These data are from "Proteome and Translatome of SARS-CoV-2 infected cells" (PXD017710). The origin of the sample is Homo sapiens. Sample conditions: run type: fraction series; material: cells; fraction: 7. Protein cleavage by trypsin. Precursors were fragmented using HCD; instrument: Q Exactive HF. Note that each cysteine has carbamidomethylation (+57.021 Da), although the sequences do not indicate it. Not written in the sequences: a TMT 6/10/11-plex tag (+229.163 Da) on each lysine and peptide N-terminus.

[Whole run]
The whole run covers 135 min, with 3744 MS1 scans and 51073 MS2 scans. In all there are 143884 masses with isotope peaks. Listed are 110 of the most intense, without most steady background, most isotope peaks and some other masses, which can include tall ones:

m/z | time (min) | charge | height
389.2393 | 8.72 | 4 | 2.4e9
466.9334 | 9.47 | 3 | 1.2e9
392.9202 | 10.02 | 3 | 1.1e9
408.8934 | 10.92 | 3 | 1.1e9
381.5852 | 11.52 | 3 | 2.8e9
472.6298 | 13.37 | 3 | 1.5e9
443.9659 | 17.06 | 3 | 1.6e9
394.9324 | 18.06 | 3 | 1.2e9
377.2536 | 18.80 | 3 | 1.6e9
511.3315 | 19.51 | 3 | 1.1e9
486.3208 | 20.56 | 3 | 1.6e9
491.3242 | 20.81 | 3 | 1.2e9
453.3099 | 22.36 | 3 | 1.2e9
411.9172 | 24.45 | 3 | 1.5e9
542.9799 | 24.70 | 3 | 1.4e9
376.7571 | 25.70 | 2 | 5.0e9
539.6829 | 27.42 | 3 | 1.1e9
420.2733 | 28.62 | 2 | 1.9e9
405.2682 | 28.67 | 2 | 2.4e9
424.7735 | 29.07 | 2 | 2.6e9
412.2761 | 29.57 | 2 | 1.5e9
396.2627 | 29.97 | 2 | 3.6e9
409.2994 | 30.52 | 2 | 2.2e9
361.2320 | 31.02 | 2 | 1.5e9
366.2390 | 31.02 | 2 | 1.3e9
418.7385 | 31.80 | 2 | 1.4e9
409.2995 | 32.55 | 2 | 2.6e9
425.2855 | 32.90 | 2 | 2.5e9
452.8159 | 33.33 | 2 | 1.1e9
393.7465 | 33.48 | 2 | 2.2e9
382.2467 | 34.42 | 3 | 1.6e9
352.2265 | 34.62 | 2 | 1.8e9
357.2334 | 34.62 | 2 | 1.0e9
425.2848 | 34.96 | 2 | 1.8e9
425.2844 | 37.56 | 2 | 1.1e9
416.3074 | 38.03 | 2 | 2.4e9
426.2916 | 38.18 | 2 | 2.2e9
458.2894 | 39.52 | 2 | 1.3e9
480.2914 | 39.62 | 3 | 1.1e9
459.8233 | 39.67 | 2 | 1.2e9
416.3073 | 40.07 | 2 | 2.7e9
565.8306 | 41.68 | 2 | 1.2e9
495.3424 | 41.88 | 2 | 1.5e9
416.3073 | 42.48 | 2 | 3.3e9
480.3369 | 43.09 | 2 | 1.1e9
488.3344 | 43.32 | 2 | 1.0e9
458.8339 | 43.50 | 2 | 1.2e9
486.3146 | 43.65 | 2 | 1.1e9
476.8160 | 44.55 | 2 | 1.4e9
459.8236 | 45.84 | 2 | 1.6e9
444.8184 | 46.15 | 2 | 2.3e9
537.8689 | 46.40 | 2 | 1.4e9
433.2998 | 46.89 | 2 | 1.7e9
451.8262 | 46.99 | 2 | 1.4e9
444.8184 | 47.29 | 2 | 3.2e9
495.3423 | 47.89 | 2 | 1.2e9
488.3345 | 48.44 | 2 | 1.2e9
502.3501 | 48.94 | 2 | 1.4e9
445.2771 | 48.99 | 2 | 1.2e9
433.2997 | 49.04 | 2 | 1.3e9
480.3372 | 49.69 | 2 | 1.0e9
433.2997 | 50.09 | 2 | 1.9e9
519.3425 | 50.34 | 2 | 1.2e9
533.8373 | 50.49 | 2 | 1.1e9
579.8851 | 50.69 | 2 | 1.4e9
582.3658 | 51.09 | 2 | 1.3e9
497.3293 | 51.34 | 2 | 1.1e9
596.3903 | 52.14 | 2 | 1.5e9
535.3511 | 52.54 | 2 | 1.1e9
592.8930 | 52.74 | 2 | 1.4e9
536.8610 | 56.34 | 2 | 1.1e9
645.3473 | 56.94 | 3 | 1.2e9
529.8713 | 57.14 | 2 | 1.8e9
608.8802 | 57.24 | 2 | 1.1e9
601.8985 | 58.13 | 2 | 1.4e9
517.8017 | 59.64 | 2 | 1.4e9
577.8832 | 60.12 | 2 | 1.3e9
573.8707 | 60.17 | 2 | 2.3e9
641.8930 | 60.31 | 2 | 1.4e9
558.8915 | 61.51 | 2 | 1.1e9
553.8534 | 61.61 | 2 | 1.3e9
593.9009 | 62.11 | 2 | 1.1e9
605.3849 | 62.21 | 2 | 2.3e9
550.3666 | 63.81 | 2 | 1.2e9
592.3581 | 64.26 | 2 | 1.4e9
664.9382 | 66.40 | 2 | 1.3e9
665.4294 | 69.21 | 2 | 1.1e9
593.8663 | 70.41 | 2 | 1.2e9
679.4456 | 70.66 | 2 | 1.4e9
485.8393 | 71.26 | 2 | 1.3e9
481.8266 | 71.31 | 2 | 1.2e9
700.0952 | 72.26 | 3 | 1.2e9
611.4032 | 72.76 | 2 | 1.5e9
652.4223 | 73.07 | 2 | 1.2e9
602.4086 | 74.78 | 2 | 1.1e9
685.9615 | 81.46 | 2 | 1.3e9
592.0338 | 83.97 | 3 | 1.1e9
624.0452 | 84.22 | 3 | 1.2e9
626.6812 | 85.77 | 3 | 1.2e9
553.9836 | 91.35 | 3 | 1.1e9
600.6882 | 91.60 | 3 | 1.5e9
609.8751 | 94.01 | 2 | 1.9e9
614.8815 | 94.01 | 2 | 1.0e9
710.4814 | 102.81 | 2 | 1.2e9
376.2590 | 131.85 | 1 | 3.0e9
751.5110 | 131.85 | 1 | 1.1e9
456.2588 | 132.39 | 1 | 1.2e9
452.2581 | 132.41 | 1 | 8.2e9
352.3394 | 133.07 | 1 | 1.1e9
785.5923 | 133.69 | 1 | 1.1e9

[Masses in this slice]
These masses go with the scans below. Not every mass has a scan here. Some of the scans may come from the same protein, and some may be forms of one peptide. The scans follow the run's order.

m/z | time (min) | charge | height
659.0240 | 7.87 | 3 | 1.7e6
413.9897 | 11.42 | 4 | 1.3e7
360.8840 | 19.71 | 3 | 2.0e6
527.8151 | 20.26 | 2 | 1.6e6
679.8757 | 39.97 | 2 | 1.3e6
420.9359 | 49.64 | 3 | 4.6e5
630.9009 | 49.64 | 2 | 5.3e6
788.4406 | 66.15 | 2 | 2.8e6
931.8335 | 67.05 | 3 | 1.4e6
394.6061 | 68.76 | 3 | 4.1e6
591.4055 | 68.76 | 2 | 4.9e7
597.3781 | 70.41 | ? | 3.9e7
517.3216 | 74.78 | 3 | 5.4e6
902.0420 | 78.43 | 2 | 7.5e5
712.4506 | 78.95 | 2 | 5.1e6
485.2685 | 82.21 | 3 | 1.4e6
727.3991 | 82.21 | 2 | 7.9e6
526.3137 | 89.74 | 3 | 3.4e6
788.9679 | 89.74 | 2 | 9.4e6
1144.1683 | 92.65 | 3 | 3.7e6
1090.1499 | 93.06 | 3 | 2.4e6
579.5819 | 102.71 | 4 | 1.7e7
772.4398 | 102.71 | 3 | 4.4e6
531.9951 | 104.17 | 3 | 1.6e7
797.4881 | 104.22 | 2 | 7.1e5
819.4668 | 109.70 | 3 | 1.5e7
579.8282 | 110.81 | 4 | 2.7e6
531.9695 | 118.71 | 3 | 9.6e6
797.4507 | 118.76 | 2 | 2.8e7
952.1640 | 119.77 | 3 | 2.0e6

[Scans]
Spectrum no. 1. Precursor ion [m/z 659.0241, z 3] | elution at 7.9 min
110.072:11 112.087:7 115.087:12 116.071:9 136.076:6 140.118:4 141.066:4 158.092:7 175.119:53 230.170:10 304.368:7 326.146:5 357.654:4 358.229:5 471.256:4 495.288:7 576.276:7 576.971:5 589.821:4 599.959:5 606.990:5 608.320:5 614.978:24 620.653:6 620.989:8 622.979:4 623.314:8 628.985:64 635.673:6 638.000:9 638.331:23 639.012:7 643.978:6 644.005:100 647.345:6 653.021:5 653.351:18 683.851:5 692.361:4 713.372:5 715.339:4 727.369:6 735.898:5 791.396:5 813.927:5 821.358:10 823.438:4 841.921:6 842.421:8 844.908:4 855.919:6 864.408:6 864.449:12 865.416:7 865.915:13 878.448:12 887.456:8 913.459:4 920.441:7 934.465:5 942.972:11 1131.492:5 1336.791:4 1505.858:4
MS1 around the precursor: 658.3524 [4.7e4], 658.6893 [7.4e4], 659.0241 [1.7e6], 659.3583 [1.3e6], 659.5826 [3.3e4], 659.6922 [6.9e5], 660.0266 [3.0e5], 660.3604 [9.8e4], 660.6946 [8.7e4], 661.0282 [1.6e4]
Peaks accounted for: no ion series assigned
Suggested sequence: unknown

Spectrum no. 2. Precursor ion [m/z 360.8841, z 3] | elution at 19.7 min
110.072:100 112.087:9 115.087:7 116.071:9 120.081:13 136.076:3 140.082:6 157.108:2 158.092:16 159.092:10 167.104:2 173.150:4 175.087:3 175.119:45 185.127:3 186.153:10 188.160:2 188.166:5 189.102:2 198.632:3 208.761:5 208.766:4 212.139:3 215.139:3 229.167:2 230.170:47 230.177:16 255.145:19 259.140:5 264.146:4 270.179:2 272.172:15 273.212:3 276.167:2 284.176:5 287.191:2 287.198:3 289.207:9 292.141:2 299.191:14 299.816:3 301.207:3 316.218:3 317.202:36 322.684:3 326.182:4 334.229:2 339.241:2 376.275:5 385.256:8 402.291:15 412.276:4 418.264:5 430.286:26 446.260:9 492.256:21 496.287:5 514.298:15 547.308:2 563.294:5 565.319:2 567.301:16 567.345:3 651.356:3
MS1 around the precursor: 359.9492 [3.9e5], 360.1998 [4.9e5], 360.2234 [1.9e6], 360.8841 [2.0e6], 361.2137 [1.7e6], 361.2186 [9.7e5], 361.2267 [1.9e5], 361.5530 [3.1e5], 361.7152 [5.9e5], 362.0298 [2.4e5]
Peaks accounted for: y1+ = 175.119, y2+ = 272.172, y3+ = 385.256, y4+ = 514.298, y5+ = 651.356, y5++ = 326.182, b1+ = 317.202, b2+ = 430.286, b3+ = 567.345, b3++ = 284.176, y1-H2O+ = 157.108, y1-NH3+ = 158.092, y2-NH3+ = 255.145, y4-H2O+ = 496.287, b2-H2O+ = 412.276, a1+ = 289.207, a2+ = 402.291, imm H = 110.072, imm R-NH3 = 112.087, tag ion = 230.170
Suggested sequence: SIHEIPR - 0.99

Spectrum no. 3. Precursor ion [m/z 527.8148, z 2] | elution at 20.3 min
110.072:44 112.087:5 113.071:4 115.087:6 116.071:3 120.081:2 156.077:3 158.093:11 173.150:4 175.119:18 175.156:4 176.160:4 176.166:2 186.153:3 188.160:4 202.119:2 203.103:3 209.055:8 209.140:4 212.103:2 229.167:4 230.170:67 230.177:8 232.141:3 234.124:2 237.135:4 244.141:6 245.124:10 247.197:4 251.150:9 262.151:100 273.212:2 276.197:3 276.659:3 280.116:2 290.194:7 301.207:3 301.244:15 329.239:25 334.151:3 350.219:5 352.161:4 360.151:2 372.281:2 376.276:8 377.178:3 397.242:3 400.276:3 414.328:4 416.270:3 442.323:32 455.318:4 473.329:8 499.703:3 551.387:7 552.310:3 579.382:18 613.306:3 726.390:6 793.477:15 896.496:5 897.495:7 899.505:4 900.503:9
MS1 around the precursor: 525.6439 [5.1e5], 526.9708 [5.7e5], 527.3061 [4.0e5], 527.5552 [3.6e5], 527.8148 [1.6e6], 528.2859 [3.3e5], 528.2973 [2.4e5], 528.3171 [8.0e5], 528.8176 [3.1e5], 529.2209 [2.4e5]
Peaks accounted for: y1+ = 175.119, y2+ = 262.151, y3+ = 377.178, y5+ = 613.306, y6+ = 726.390, b1+ = 329.239, b2+ = 442.323, b3+ = 579.382, b5+ = 793.477, b5++ = 397.242, y1-NH3+ = 158.093, y2-H2O+ = 244.141, y2-NH3+ = 245.124, y3-NH3+ = 360.151, a1+ = 301.244, a2+ = 414.328, a3+ = 551.387, int HV-CO = 209.140, int HV = 237.135, int LH = 251.150, int LHV = 350.219, int HVD = 352.161, imm H = 110.072, imm R-NH3 = 112.087, tag ion = 230.170
Suggested sequence: VLHVDSR - 0.99

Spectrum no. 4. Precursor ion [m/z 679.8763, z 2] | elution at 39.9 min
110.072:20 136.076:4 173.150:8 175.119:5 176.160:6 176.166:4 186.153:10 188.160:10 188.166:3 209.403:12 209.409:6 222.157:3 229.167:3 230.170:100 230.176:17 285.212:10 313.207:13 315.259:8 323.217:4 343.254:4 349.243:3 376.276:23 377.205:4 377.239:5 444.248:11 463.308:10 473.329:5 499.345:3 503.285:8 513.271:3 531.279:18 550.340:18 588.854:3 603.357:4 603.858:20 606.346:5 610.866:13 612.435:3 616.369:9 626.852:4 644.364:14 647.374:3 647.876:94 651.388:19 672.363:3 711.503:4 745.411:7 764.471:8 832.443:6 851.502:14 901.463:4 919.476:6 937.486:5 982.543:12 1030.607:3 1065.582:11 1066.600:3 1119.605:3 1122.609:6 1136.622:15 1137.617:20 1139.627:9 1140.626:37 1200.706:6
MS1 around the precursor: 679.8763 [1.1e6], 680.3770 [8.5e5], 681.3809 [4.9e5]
Peaks accounted for: y1+ = 376.276, y2+ = 463.308, y3+ = 550.340, y4+ = 651.388, y5+ = 764.471, y6+ = 851.502, y7+ = 982.543, b1+ = 377.205, b2-CH4SO+ = 444.248, b3-CH4SO+ = 531.279, b4-CH4SO+ = 644.364, b5-CH4SO+ = 745.411, b6-CH4SO+ = 832.443, b7-CH4SO+ = 919.476, precursor-CH4SO++ = 647.876, tag ion = 230.170
Suggested sequence: M(ox)MSLTSSK - 0.90

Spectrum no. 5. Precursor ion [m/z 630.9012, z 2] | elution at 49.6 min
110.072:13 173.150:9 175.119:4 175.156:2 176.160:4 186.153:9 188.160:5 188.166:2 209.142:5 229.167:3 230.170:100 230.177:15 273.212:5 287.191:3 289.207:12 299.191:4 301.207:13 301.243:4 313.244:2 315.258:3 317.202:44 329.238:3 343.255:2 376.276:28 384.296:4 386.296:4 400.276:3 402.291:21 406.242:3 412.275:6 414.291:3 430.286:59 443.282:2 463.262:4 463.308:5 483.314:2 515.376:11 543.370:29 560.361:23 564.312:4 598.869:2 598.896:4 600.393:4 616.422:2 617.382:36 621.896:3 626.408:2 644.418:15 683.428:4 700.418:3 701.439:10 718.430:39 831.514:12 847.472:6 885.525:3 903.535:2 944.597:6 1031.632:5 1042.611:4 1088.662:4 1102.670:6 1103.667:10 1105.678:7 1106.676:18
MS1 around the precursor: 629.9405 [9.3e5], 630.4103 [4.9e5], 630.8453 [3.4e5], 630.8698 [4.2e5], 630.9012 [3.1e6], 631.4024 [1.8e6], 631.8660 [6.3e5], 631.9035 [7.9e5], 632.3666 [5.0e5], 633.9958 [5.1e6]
Peaks accounted for: y1+ = 376.276, y2+ = 463.308, y3+ = 560.361, y4+ = 617.382, y5+ = 718.430, y6+ = 831.514, y7+ = 944.597, b1+ = 317.202, b2+ = 430.286, b3+ = 543.370, b4+ = 644.418, b5+ = 701.439, b7+ = 885.525, y5-H2O+ = 700.418, b2-H2O+ = 412.275, b4-H2O+ = 626.408, b5-H2O+ = 683.428, a1+ = 289.207, a2+ = 402.291, a3+ = 515.376, a4+ = 616.422, precursor-H2O++ = 621.896, tag ion = 230.170
Suggested sequence: SLITGPSK - 0.99

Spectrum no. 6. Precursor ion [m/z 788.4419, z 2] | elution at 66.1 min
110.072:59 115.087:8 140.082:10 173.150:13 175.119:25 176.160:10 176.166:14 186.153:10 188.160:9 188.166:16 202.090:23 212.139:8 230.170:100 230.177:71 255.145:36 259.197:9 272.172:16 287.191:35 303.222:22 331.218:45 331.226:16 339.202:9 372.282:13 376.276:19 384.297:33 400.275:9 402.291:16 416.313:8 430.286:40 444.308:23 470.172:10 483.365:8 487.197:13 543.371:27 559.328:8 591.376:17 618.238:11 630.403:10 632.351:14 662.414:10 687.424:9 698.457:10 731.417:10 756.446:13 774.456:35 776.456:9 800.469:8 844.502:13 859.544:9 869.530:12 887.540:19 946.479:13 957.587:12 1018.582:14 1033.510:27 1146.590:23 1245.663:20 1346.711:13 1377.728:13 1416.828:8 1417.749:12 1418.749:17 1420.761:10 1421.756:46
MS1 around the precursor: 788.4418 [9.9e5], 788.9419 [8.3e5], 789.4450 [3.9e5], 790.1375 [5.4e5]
Peaks accounted for: y1+ = 175.119, y2+ = 272.172, y9+ = 946.479, y10+ = 1033.510, y11+ = 1146.590, y12+ = 1245.663, b1+ = 331.218, b2+ = 430.286, b3+ = 543.371, b4+ = 630.403, b5+ = 687.424, b6+ = 774.456, b7+ = 887.540, b8+ = 1018.582, y2-NH3+ = 255.145, b6-H2O+ = 756.446, b7-H2O+ = 869.530, a1+ = 303.222, a2+ = 402.291, a7+ = 859.544, tag ion = 230.170
Suggested sequence: TVLSGSIMQGTPR - 0.99

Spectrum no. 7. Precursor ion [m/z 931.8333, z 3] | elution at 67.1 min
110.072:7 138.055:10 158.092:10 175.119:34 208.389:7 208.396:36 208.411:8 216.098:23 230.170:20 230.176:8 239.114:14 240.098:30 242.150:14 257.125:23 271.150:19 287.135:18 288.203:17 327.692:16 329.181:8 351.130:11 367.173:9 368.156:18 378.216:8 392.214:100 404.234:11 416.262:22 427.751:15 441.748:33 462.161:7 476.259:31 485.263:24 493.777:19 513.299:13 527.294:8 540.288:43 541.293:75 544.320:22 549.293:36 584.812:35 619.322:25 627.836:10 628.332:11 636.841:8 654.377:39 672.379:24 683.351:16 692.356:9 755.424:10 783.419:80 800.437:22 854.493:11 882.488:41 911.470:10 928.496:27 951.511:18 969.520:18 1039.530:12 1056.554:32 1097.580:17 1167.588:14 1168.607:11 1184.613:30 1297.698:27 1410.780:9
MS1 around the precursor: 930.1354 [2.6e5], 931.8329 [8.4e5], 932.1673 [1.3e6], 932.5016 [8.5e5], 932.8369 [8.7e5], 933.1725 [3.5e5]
Peaks accounted for: y1+ = 175.119, y2+ = 288.203, y3+ = 416.262, y4+ = 544.320, y5+ = 672.379, y6+ = 800.437, y7+ = 928.496, y8+ = 1056.554, y9+ = 1184.613, y10+ = 1297.698, y11+ = 1410.780, b2+ = 404.234, b3+ = 541.293, b3++ = 271.150, b4+ = 654.377, b4++ = 327.692, b5+ = 783.419, b5++ = 392.214, b6+ = 882.488, b6++ = 441.748, b7+ = 969.520, b7++ = 485.263, b8+ = 1097.580, b8++ = 549.293, b9+ = 1168.607, b9++ = 584.812, b10++ = 628.332, b11++ = 692.356, y1-NH3+ = 158.092, y4-NH3+ = 527.294, y7-NH3+ = 911.470, y8-NH3+ = 1039.530, y9-NH3+ = 1167.588, b7-H2O+ = 951.511, b7-H2O++ = 476.259, b8-H2O++ = 540.288, b10-H2O++ = 619.322, b11-H2O++ = 683.351, a3+ = 513.299, a5+ = 755.424, a6+ = 854.493, int SQ = 216.098, int QL = 242.150, int QQ = 257.125, int SQA = 287.135, int SQL = 329.181, imm H = 110.072, tag ion = 230.170
Suggested sequence: SSHLEVSQASQLLQQQQQQQLR - 0.99

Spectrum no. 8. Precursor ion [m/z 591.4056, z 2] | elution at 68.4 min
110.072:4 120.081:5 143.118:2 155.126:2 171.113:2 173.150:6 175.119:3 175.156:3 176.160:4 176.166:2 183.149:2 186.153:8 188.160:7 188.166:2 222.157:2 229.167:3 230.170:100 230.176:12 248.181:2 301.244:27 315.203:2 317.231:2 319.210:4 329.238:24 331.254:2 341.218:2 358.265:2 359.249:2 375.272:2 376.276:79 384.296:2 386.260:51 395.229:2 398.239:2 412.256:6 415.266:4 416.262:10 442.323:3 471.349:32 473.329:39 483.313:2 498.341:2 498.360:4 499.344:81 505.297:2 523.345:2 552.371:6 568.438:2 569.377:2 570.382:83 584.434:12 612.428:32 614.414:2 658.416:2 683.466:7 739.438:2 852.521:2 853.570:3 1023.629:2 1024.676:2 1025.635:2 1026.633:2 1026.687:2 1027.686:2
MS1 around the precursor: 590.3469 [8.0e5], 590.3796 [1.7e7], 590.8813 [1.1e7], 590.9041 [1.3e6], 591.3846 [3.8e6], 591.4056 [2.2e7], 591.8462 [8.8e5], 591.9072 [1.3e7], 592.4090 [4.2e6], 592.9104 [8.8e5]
Peaks accounted for: y1+ = 376.276, y2+ = 473.329, y3+ = 570.382, y4+ = 683.466, y6+ = 853.570, b1+ = 329.238, b2+ = 386.260, b3+ = 499.344, b4+ = 612.428, y1-NH3+ = 359.249, y3-H2O+ = 552.371, a1+ = 301.244, a2+ = 358.265, a3+ = 471.349, a4+ = 584.434, int GI-CO = 143.118, int GI = 171.113, tag ion = 230.170
Suggested sequence: VGIIPPK - 0.99

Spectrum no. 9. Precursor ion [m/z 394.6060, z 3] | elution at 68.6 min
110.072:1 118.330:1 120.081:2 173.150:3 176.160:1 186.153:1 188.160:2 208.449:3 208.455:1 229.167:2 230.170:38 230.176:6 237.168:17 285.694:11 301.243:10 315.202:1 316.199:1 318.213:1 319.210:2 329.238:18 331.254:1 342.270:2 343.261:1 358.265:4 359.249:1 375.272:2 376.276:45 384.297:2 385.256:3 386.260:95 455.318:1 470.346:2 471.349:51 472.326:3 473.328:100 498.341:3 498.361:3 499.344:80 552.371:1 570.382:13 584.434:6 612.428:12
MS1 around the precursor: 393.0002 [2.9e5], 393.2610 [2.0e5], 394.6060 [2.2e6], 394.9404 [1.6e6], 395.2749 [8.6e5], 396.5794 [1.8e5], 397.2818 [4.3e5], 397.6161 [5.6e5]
The same neutral mass as scan 8, in a different charge state and at about the same time. Recurring here: scan 8's b1+, b2+, b3+, b4+, y1+, y2+ and y3+.
Peaks accounted for: y1+ = 376.276, y2+ = 473.328, y2++ = 237.168, y3+ = 570.382, y3++ = 285.694, b1+ = 329.238, b2+ = 386.260, b3+ = 499.344, b4+ = 612.428, y1-NH3+ = 359.249, y2-H2O+ = 455.318, y3-H2O+ = 552.371, a1+ = 301.243, a2+ = 358.265, a3+ = 471.349, a4+ = 584.434, tag ion = 230.170
Suggested sequence: VGIIPPK - 0.99

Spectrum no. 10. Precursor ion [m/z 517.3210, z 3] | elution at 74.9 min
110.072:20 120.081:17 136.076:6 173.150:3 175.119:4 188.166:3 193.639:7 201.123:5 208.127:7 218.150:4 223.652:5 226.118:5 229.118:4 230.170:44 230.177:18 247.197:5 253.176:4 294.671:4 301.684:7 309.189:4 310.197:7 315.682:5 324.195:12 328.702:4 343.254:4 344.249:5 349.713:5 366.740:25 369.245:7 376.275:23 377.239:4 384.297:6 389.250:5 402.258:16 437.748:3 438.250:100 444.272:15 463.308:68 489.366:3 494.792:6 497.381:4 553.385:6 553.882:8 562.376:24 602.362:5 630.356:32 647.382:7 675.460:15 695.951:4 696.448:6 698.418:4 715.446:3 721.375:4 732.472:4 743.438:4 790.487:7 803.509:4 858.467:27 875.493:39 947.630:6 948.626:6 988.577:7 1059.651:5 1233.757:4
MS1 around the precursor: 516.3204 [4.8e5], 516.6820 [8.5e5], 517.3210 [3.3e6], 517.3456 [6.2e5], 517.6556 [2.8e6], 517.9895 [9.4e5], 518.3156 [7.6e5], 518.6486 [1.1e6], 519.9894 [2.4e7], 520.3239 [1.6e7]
Peaks accounted for: y1+ = 376.275, y2+ = 463.308, y3+ = 562.376, y4+ = 675.460, y5+ = 790.487, b1++ = 193.639, b3+ = 647.382, b3++ = 324.195, b5+ = 875.493, b5++ = 438.250, b6+ = 988.577, b6++ = 494.792, b3-NH3+ = 630.356, b3-NH3++ = 315.682, b4-NH3+ = 743.438, b5-NH3+ = 858.467, int ID-CO = 201.123, int ID = 229.118, imm F = 120.081, tag ion = 230.170
Suggested sequence: RFNIDLVSK - 0.99

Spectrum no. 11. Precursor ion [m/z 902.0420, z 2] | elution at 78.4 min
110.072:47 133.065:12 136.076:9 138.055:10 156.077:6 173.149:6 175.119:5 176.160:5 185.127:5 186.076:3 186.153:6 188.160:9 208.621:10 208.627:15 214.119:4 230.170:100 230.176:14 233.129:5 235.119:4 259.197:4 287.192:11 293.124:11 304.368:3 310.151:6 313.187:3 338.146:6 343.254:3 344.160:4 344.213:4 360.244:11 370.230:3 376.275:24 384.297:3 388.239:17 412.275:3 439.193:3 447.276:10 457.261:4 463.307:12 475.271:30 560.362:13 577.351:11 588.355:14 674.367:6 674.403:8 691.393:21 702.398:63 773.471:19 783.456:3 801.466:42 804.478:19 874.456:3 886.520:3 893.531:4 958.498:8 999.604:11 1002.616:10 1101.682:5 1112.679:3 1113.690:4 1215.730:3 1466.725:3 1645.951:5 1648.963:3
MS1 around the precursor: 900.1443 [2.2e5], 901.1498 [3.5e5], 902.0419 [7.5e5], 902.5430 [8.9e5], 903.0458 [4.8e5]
Peaks accounted for: y1+ = 376.275, y2+ = 463.307, y3+ = 577.351, y4+ = 691.393, y5+ = 804.478, y7+ = 1002.616, y8+ = 1101.682, y9+ = 1215.730, b1+ = 287.192, b2+ = 388.239, b3+ = 475.271, b4+ = 588.355, b5+ = 702.398, b6+ = 801.466, b8+ = 999.604, b9+ = 1112.679, y4-NH3+ = 674.367, y6-NH3+ = 886.520, b2-H2O+ = 370.230, b3-H2O+ = 457.261, b6-H2O+ = 783.456, a1+ = 259.197, a2+ = 360.244, a3+ = 447.276, a4+ = 560.362, a5+ = 674.403, a6+ = 773.471, precursor-NH3++ = 893.531, int NV = 214.119, int NVV = 313.187, tag ion = 230.170, b9+ M+1 = 1113.690
Suggested sequence: GTSLNVVVLNNSK - 0.99

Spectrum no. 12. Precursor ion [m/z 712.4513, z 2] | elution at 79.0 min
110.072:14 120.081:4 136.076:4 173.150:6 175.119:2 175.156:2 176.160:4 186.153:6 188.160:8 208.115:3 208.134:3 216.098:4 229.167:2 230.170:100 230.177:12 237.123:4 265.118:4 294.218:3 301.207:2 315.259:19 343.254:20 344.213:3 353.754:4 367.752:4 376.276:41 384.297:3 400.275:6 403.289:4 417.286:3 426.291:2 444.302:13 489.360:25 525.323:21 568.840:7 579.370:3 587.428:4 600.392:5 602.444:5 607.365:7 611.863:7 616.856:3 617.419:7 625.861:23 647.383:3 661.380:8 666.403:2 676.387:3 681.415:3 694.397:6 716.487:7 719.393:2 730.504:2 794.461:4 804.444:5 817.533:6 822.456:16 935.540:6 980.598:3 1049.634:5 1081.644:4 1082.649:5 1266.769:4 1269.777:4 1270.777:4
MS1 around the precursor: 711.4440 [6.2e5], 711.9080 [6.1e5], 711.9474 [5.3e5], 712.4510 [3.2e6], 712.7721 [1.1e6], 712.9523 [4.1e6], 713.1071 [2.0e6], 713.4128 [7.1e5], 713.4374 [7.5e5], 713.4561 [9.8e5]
Peaks accounted for: y1+ = 376.276, y2+ = 489.360, y3+ = 602.444, y4+ = 730.504, y5+ = 817.533, y6+ = 980.598, y7+ = 1081.644, b1+ = 343.254, b2+ = 444.302, b3+ = 607.365, b4+ = 694.397, b5+ = 822.456, b6+ = 935.540, b2-H2O+ = 426.291, b4-H2O+ = 676.387, b5-H2O+ = 804.444, a1+ = 315.259, a3+ = 579.370, a4+ = 666.403, a5+ = 794.461, imm Y = 136.076, tag ion = 230.170, y7+ M+1 = 1082.649
Suggested sequence: ITYSQIIK - 0.99

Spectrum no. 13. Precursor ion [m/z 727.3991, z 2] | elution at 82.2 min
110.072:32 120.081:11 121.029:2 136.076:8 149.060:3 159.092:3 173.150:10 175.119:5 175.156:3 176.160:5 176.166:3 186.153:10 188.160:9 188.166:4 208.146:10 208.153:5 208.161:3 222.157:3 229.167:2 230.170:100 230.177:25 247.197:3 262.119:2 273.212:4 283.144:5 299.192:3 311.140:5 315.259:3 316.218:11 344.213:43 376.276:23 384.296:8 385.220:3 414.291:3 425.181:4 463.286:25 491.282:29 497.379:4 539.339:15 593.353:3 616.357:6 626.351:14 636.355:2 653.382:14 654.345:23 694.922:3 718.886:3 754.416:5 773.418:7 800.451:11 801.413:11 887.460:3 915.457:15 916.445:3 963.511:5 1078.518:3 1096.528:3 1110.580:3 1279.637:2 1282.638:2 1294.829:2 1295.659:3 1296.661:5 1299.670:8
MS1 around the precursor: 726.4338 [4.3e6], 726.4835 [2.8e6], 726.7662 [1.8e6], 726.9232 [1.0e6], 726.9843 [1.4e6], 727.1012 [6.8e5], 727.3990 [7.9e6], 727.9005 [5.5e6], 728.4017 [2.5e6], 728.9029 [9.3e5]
Peaks accounted for: y1+ = 376.276, y2+ = 539.339, y3+ = 653.382, y4+ = 800.451, y5+ = 963.511, y6+ = 1110.580, b1+ = 344.213, b2+ = 491.282, b3+ = 654.345, b4+ = 801.413, b5+ = 915.457, b6+ = 1078.518, y3-NH3+ = 636.355, a1+ = 316.218, a2+ = 463.286, a3+ = 626.351, a4+ = 773.418, a5+ = 887.460, precursor-NH3++ = 718.886, int FN = 262.119, int FY-CO = 283.144, int FY = 311.140, int YFN = 425.181, imm F = 120.081, imm Y = 136.076, tag ion = 230.170
Suggested sequence: NFYFNYK - 0.99

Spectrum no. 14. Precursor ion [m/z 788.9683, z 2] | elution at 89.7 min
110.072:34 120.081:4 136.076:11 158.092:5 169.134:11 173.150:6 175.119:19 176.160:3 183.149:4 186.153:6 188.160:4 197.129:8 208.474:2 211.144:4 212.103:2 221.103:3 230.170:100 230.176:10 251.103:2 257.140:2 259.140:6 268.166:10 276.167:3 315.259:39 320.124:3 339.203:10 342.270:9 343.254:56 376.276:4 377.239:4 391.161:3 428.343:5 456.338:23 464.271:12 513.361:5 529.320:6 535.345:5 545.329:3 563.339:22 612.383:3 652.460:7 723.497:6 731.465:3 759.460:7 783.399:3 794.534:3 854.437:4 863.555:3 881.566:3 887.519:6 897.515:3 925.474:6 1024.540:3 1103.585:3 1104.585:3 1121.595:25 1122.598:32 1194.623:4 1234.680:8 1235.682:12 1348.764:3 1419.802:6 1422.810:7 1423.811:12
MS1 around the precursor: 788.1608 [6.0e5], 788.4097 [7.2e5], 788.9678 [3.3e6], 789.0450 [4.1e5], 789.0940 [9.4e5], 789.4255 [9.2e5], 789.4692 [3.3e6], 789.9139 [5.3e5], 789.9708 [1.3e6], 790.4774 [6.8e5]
Peaks accounted for: y1+ = 175.119, y2+ = 276.167, y7+ = 783.399, y8+ = 854.437, y9+ = 925.474, y10+ = 1024.540, y11+ = 1121.595, y12+ = 1234.680, b1+ = 343.254, b2+ = 456.338, b4+ = 652.460, b5+ = 723.497, b6+ = 794.534, b7+ = 881.566, y1-NH3+ = 158.092, y2-NH3+ = 259.140, y11-H2O+ = 1103.585, b7-H2O+ = 863.555, a1+ = 315.259, a2+ = 428.343, int PVA = 268.166, int PVAA = 339.203, imm Y = 136.076, tag ion = 230.170, y11-H2O+ M+1 = 1104.585, y11+ M+1 = 1122.598
Suggested sequence: ILPVAASYSAVTR - 0.99

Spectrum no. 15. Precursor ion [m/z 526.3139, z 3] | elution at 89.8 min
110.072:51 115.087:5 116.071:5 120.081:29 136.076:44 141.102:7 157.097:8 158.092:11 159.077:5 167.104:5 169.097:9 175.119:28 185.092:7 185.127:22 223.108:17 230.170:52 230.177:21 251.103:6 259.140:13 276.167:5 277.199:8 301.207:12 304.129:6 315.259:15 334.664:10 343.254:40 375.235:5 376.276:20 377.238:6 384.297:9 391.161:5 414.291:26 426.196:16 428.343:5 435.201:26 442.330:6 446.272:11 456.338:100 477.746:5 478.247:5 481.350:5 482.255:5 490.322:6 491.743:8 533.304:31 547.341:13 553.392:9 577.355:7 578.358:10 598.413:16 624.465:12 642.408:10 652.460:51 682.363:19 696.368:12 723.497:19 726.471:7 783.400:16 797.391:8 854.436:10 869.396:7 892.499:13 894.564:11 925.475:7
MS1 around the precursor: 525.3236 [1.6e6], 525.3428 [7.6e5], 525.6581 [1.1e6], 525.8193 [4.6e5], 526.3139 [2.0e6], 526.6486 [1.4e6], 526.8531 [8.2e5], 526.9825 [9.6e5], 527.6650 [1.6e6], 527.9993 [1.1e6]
The same neutral mass as scan 14, at another charge and at about the same time. Recurring here: scan 14's b2+, b4+, b5+, y1+, y2+, y7+, y8+ and y9+.
Peaks accounted for: y1+ = 175.119, y2+ = 276.167, y3+ = 375.235, y4+ = 446.272, y5+ = 533.304, y6+ = 696.368, y7+ = 783.400, y8+ = 854.436, y9+ = 925.475, b1+ = 343.254, b2+ = 456.338, b3+ = 553.392, b4+ = 652.460, b5+ = 723.497, y1-NH3+ = 158.092, y2-NH3+ = 259.140, a1+ = 315.259, a2+ = 428.343, a4+ = 624.465, int AS = 159.077, int SY-CO = 223.108, int SY = 251.103, imm Y = 136.076, tag ion = 230.170
Suggested sequence: ILPVAASYSAVTR - 0.99

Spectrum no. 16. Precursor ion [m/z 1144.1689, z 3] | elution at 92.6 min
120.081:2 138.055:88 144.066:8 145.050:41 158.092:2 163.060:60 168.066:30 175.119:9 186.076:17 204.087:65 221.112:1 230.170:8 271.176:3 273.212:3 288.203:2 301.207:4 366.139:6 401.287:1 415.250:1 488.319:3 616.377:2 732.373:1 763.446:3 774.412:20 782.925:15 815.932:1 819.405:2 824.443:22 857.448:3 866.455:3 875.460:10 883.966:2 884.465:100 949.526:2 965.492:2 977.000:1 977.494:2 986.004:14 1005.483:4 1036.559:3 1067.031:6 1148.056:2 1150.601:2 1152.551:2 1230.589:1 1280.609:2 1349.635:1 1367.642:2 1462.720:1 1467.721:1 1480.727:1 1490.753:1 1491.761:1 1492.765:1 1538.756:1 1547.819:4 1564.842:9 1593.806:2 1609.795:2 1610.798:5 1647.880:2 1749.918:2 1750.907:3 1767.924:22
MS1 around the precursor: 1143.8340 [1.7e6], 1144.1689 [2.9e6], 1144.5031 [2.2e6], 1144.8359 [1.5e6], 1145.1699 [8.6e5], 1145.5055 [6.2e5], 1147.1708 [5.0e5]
Peaks accounted for: y1+ = 175.119, y2+ = 288.203, y3+ = 401.287, y4+ = 488.319, y5+ = 616.377, y6+ = 763.446, y7+ = 949.526, y8+ = 1036.559, y9+ = 1150.601, b1+ = 301.207, b2+ = 415.250, y1-NH3+ = 158.092, y2-NH3+ = 271.176, a1+ = 273.212, oxonium HexNAc fragment = 138.055, oxonium HexNAc fragment = 144.066, oxonium HexNAc-2H2O = 168.066, oxonium HexNAc-H2O = 186.076, oxonium HexNAc = 204.087, oxonium HexHexNAc = 366.139, Y0++ = 782.925, Y1++ = 884.465, Y2++ = 986.004, Y3++ = 1067.031, Y4++ = 1148.056, Y0+ = 1564.842, Y1+ = 1767.924, imm F = 120.081, tag ion = 230.170
Suggested sequence: AN(HexNAc2Hex9)NSWFQSILR selected as M+1 - 0.90

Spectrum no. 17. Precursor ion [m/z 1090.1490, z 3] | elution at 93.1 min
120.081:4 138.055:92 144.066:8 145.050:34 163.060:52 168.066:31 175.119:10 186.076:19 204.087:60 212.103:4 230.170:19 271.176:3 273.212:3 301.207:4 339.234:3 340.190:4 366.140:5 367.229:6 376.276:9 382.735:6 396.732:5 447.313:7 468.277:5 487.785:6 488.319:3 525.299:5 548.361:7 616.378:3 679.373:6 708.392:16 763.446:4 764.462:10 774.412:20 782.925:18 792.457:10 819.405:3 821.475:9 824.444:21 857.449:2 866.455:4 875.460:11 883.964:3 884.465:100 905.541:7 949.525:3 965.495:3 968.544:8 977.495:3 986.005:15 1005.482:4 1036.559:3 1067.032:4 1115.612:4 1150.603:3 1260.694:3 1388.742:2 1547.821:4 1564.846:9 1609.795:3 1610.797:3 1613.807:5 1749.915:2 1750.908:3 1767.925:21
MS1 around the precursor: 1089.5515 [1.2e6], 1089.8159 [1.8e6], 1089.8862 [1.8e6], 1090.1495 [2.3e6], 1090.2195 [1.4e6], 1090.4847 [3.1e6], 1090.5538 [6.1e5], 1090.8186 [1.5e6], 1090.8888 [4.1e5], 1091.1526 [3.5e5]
Peaks accounted for: y1+ = 175.119, y4+ = 488.319, y5+ = 616.378, y6+ = 763.446, y7+ = 949.525, y8+ = 1036.559, y9+ = 1150.603, b1+ = 301.207, y2-NH3+ = 271.176, a1+ = 273.212, oxonium HexNAc fragment = 138.055, oxonium HexNAc fragment = 144.066, oxonium HexNAc-2H2O = 168.066, oxonium HexNAc-H2O = 186.076, oxonium HexNAc = 204.087, oxonium HexHexNAc = 366.140, Y0++ = 782.925, Y1++ = 884.465, Y2++ = 986.005, Y3++ = 1067.032, Y0+ = 1564.846, Y1+ = 1767.925, imm F = 120.081, tag ion = 230.170
Suggested sequence: AN(HexNAc2Hex8)NSWFQSILR selected as M+1 - 0.90

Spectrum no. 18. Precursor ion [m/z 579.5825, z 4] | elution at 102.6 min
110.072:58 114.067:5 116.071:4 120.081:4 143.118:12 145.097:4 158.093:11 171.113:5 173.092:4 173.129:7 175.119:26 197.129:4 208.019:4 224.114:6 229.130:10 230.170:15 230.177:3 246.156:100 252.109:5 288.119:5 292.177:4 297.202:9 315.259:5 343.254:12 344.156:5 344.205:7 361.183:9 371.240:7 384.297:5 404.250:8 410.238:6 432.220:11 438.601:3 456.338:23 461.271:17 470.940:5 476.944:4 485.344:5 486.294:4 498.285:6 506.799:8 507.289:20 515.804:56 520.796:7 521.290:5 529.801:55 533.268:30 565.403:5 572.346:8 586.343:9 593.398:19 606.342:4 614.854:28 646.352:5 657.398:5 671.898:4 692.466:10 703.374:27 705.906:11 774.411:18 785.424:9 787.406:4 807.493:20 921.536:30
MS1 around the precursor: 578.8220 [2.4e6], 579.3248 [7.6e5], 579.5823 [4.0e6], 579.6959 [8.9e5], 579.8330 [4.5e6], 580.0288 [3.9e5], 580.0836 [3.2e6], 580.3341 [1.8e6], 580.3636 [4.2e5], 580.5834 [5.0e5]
Peaks accounted for: y1+ = 175.119, y2+ = 246.156, y3+ = 361.183, y4+ = 432.220, y5+ = 533.268, y6+ = 646.352, y7+ = 703.374, y8+ = 774.411, b1+ = 343.254, b2+ = 456.338, b3+ = 593.398, b3++ = 297.202, b4+ = 692.466, b5+ = 807.493, b5++ = 404.250, b6+ = 921.536, b6++ = 461.271, b7++ = 529.801, b8++ = 586.343, b9++ = 614.854, b9+++ = 410.238, b11+++ = 476.944, y1-NH3+ = 158.093, y2-NH3+ = 229.130, y3-NH3+ = 344.156, b7-H2O++ = 520.796, b7-NH3++ = 521.290, b9-NH3++ = 606.342, b11-H2O++ = 705.906, a1+ = 315.259, a3+ = 565.403, int IG-CO = 143.118, int TA-CO = 145.097, int IG = 171.113, int TA = 173.092, int NH-CO = 224.114, int NH = 252.109, int TAD = 288.119, imm H = 110.072, tag ion = 230.170
Suggested sequence: ILHVDNHIGISIAGLTADAR - 0.99

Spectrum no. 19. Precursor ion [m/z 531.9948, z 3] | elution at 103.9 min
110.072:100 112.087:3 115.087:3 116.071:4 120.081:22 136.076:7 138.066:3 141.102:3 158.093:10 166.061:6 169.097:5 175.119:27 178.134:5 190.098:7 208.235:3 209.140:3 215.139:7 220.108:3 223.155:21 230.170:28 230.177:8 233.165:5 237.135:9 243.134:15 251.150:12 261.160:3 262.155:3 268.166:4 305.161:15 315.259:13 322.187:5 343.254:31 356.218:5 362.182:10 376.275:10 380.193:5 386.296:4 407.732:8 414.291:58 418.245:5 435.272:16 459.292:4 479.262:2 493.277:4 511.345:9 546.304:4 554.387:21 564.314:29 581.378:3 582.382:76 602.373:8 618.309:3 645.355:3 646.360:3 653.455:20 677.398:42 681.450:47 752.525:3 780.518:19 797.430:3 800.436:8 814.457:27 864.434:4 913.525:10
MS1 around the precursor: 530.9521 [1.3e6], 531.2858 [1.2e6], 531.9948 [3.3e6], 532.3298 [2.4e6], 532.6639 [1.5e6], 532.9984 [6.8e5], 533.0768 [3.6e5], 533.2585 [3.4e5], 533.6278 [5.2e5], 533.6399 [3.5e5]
Peaks accounted for: y1+ = 175.119, y2+ = 322.187, y3+ = 435.272, y4+ = 564.314, y5+ = 677.398, y6+ = 814.457, y6++ = 407.732, y7+ = 913.525, b1+ = 343.254, b2+ = 414.291, b3+ = 511.345, b4+ = 582.382, b5+ = 681.450, b6+ = 780.518, b7++ = 459.292, y1-NH3+ = 158.093, y2-NH3+ = 305.161, y3-NH3+ = 418.245, y4-H2O+ = 546.304, y6-NH3+ = 797.430, a1+ = 315.259, a2+ = 386.296, a4+ = 554.387, a5+ = 653.455, a6+ = 752.525, int AP-CO = 141.102, int AP = 169.097, int VH-CO = 209.140, int IE-CO = 215.139, int HI-CO = 223.155, int LF-CO = 233.165, int VH = 237.135, int IE = 243.134, int HI = 251.150, int LF = 261.160, int PAV = 268.166, int IEL = 356.218, int HIE-H2O = 362.182, int HIE = 380.193, int VHIE = 479.262, int HIEL = 493.277, imm H = 110.072, imm R-NH3 = 112.087, imm F = 120.081, tag ion = 230.170
Suggested sequence: IAPAVVHIELFR - 0.99

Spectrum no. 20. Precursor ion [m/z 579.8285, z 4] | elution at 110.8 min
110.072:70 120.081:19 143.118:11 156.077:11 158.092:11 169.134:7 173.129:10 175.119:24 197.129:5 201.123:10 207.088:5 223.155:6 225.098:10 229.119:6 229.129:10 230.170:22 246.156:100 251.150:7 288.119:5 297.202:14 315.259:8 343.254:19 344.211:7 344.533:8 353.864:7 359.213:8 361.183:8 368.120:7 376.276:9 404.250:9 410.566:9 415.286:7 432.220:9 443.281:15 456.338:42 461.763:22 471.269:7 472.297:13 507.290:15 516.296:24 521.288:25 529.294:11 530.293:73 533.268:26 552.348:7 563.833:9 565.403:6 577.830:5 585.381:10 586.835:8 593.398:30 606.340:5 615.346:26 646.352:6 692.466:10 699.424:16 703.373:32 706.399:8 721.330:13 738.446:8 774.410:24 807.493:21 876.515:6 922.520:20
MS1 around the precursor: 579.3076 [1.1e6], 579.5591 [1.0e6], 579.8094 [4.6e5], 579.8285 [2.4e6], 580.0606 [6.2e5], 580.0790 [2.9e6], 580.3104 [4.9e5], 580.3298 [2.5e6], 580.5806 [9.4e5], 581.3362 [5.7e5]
Against scan 18, the neutral mass is about 0.98 Da heavier. Shared peaks include scan 18's y1+, y2+, y3+, y4+, y5+, y6+, y7+ and y8+. Shifted by that mass, divided by the ion's charge: that scan's b6+ to 922.520, b6++ to 461.763, b7++ to 530.293, b8++ to 586.835, b9++ to 615.346.
Peaks accounted for: y1+ = 175.119, y2+ = 246.156, y3+ = 361.183, y4+ = 432.220, y5+ = 533.268, y6+ = 646.352, y7+ = 703.373, y8+ = 774.410, b1+ = 343.254, b2+ = 456.338, b3+ = 593.398, b3++ = 297.202, b4+ = 692.466, b5+ = 807.493, b5++ = 404.250, b6+ = 922.520, b6++ = 461.763, b7++ = 530.293, b7+++ = 353.864, b8++ = 586.835, b9++ = 615.346, b9+++ = 410.566, y1-NH3+ = 158.092, y2-NH3+ = 229.129, b7-H2O++ = 521.288, b8-H2O++ = 577.830, b9-H2O++ = 606.340, b11-H2O++ = 706.399, a1+ = 315.259, a3+ = 565.403, int IS-CO = 173.129, int IS = 201.123, int LH-CO = 223.155, int LH = 251.150, int TAD = 288.119, int DN(deam)H = 368.120, imm H = 110.072, tag ion = 230.170
Suggested sequence: ILHVDN(deam)HIGISIAGLTADAR - 0.99

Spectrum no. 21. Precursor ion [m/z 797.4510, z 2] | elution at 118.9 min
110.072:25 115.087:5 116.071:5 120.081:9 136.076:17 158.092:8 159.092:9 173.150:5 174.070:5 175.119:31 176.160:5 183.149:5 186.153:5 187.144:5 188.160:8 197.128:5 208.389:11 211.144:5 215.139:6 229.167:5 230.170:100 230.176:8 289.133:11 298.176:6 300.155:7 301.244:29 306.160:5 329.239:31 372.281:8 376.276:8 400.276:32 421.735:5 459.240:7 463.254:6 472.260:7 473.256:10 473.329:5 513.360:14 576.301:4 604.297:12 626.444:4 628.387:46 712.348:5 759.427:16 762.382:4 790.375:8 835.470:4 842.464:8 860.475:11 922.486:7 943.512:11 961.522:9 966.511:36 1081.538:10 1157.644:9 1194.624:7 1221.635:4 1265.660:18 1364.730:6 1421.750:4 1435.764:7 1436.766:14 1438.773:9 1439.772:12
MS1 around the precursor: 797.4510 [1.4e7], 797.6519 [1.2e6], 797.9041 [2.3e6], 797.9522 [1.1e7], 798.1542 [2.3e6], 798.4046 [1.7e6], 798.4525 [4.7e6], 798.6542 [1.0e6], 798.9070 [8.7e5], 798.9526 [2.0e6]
Peaks accounted for: y1+ = 175.119, y2+ = 306.160, y7+ = 835.470, y8+ = 966.511, y9+ = 1081.538, y10+ = 1194.624, y11+ = 1265.660, b1+ = 329.239, b2+ = 400.276, b3+ = 513.360, b4+ = 628.387, b5+ = 759.427, b6+ = 860.475, b7+ = 961.522, y1-NH3+ = 158.092, y2-NH3+ = 289.133, b6-H2O+ = 842.464, b7-H2O+ = 943.512, b9-H2O+ = 1157.644, a1+ = 301.244, a2+ = 372.281, int TL-CO = 187.144, int TL-H2O = 197.128, int TL = 215.139, int ALD = 300.155, tag ion = 230.170
Suggested sequence: VALDMTTLTIMR - 0.99

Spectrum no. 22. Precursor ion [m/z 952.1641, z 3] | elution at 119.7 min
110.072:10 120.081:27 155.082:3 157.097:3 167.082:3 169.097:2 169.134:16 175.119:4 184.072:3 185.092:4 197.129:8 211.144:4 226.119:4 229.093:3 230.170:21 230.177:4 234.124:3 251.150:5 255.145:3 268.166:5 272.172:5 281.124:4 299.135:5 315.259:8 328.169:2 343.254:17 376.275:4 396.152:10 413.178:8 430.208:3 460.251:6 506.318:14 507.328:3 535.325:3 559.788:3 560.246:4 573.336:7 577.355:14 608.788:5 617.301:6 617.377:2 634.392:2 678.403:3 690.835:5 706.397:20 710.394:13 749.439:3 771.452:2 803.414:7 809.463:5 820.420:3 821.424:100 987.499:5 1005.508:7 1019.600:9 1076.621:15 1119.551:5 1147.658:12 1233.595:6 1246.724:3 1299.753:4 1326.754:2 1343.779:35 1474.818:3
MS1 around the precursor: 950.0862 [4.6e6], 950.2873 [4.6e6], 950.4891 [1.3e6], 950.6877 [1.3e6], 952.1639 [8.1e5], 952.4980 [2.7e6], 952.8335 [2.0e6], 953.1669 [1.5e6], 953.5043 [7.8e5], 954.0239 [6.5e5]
Peaks accounted for: y1+ = 175.119, y2+ = 272.172, y4+ = 460.251, y5+ = 573.336, y6+ = 710.394, y7+ = 809.463, y9+ = 1019.600, y10+ = 1076.621, y11+ = 1147.658, y12+ = 1246.724, y13+ = 1343.779, y14+ = 1474.818, b1+ = 343.254, b2+ = 506.318, b3+ = 577.355, b4+ = 706.397, b5+ = 821.424, b7+ = 1005.508, b8+ = 1119.551, b9+ = 1233.595, y2-NH3+ = 255.145, y13-NH3+ = 1326.754, b5-H2O+ = 803.414, b7-H2O+ = 987.499, a1+ = 315.259, a4+ = 678.403, int GP = 155.082, int PS-CO = 157.097, int PS-H2O = 167.082, int PV-CO = 169.134, int PS = 185.092, int PV = 197.129, int PL = 211.144, int AGP = 226.119, int NN = 229.093, int HL = 251.150, int PVA = 268.166, int PSN-H2O = 281.124, int PSN = 299.135, int MPV = 328.169, int PSNN = 413.178, int PVAGPL = 535.325, int PSNNF = 560.246, imm H = 110.072, imm F = 120.081, tag ion = 230.170
Suggested sequence: IYAEDPSNNFMPVAGPLVHLSTPR - 0.99

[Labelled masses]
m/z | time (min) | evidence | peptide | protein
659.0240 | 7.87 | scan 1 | no label | -
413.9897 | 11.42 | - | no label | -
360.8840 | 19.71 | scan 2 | SIHEIPR | NCOR1 (or a close relative)
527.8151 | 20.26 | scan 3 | VLHVDSR | CHM
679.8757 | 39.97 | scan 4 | M(ox)MSLTSSK | HTRA1
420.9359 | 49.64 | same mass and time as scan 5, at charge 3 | SLITGPSK | NCOR1
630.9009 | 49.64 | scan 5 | SLITGPSK | NCOR1
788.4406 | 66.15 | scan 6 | TVLSGSIMQGTPR | NCOR1
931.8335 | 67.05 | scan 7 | SSHLEVSQASQLLQQQQQQQLR | NCOR1
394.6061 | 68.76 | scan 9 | VGIIPPK | PSMC6
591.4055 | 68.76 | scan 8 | VGIIPPK | PSMC6
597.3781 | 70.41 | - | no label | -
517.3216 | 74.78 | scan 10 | RFNIDLVSK | CHM (or a close relative)
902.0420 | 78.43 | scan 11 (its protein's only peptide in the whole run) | GTSLNVVVLNNSK | FPGT (rests on one peptide)
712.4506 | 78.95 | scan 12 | ITYSQIIK | CHM
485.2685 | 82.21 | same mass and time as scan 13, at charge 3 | NFYFNYK | NCOR1 (or a close relative)
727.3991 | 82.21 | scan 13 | NFYFNYK | NCOR1 (or a close relative)
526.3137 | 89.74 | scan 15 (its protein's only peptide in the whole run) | ILPVAASYSAVTR | TUBGCP2 (rests on one peptide)
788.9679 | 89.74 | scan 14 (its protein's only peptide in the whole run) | ILPVAASYSAVTR | TUBGCP2 (rests on one peptide)
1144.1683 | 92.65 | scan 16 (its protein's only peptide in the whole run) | AN(HexNAc2Hex9)NSWFQSILR selected as M+1 | NCSTN (rests on one peptide)
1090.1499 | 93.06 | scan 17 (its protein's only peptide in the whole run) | AN(HexNAc2Hex8)NSWFQSILR selected as M+1 | NCSTN (rests on one peptide)
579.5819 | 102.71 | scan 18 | ILHVDNHIGISIAGLTADAR | PSMA1
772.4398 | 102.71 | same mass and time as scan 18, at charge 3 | ILHVDNHIGISIAGLTADAR | PSMA1
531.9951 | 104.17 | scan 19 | IAPAVVHIELFR | HTRA1
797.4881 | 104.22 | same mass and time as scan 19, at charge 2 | IAPAVVHIELFR | HTRA1
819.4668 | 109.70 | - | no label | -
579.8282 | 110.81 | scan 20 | ILHVDN(deam)HIGISIAGLTADAR | PSMA1
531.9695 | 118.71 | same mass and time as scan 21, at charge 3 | VALDMTTLTIMR | PSMC6
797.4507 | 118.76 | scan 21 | VALDMTTLTIMR | PSMC6
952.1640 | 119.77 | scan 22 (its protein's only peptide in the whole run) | IYAEDPSNNFMPVAGPLVHLSTPR | MCCC1 (rests on one peptide)

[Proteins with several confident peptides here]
- Scans 2, 5, 6, 7 and 13: 5 peptides of Nuclear receptor corepressor 1 (NCOR1, O75376). These scans cover residues 45-66, 664-670, 1290-1302, 1350-1356 and 1405-1412 of its 2440 residues. 2 of the peptides could also come from a close relative.
- Scans 3, 10 and 12: 3 peptides of Rab proteins geranylgeranyltransferase component A 1 (CHM, P24386). These scans cover residues 34-40, 215-222 and 226-234 of its 653 residues. 1 of the peptides could also come from a close relative.
- Scans 4 and 19: 2 peptides of Serine protease HTRA1 (HTRA1, Q92743). These scans cover residues 179-190 and 387-394 of its 480 residues.
- Scans 8, 9 and 21: 2 peptides of 26S proteasome regulatory subunit 10B (PSMC6, P62333). These scans cover residues 98-109 and 162-168 of its 389 residues.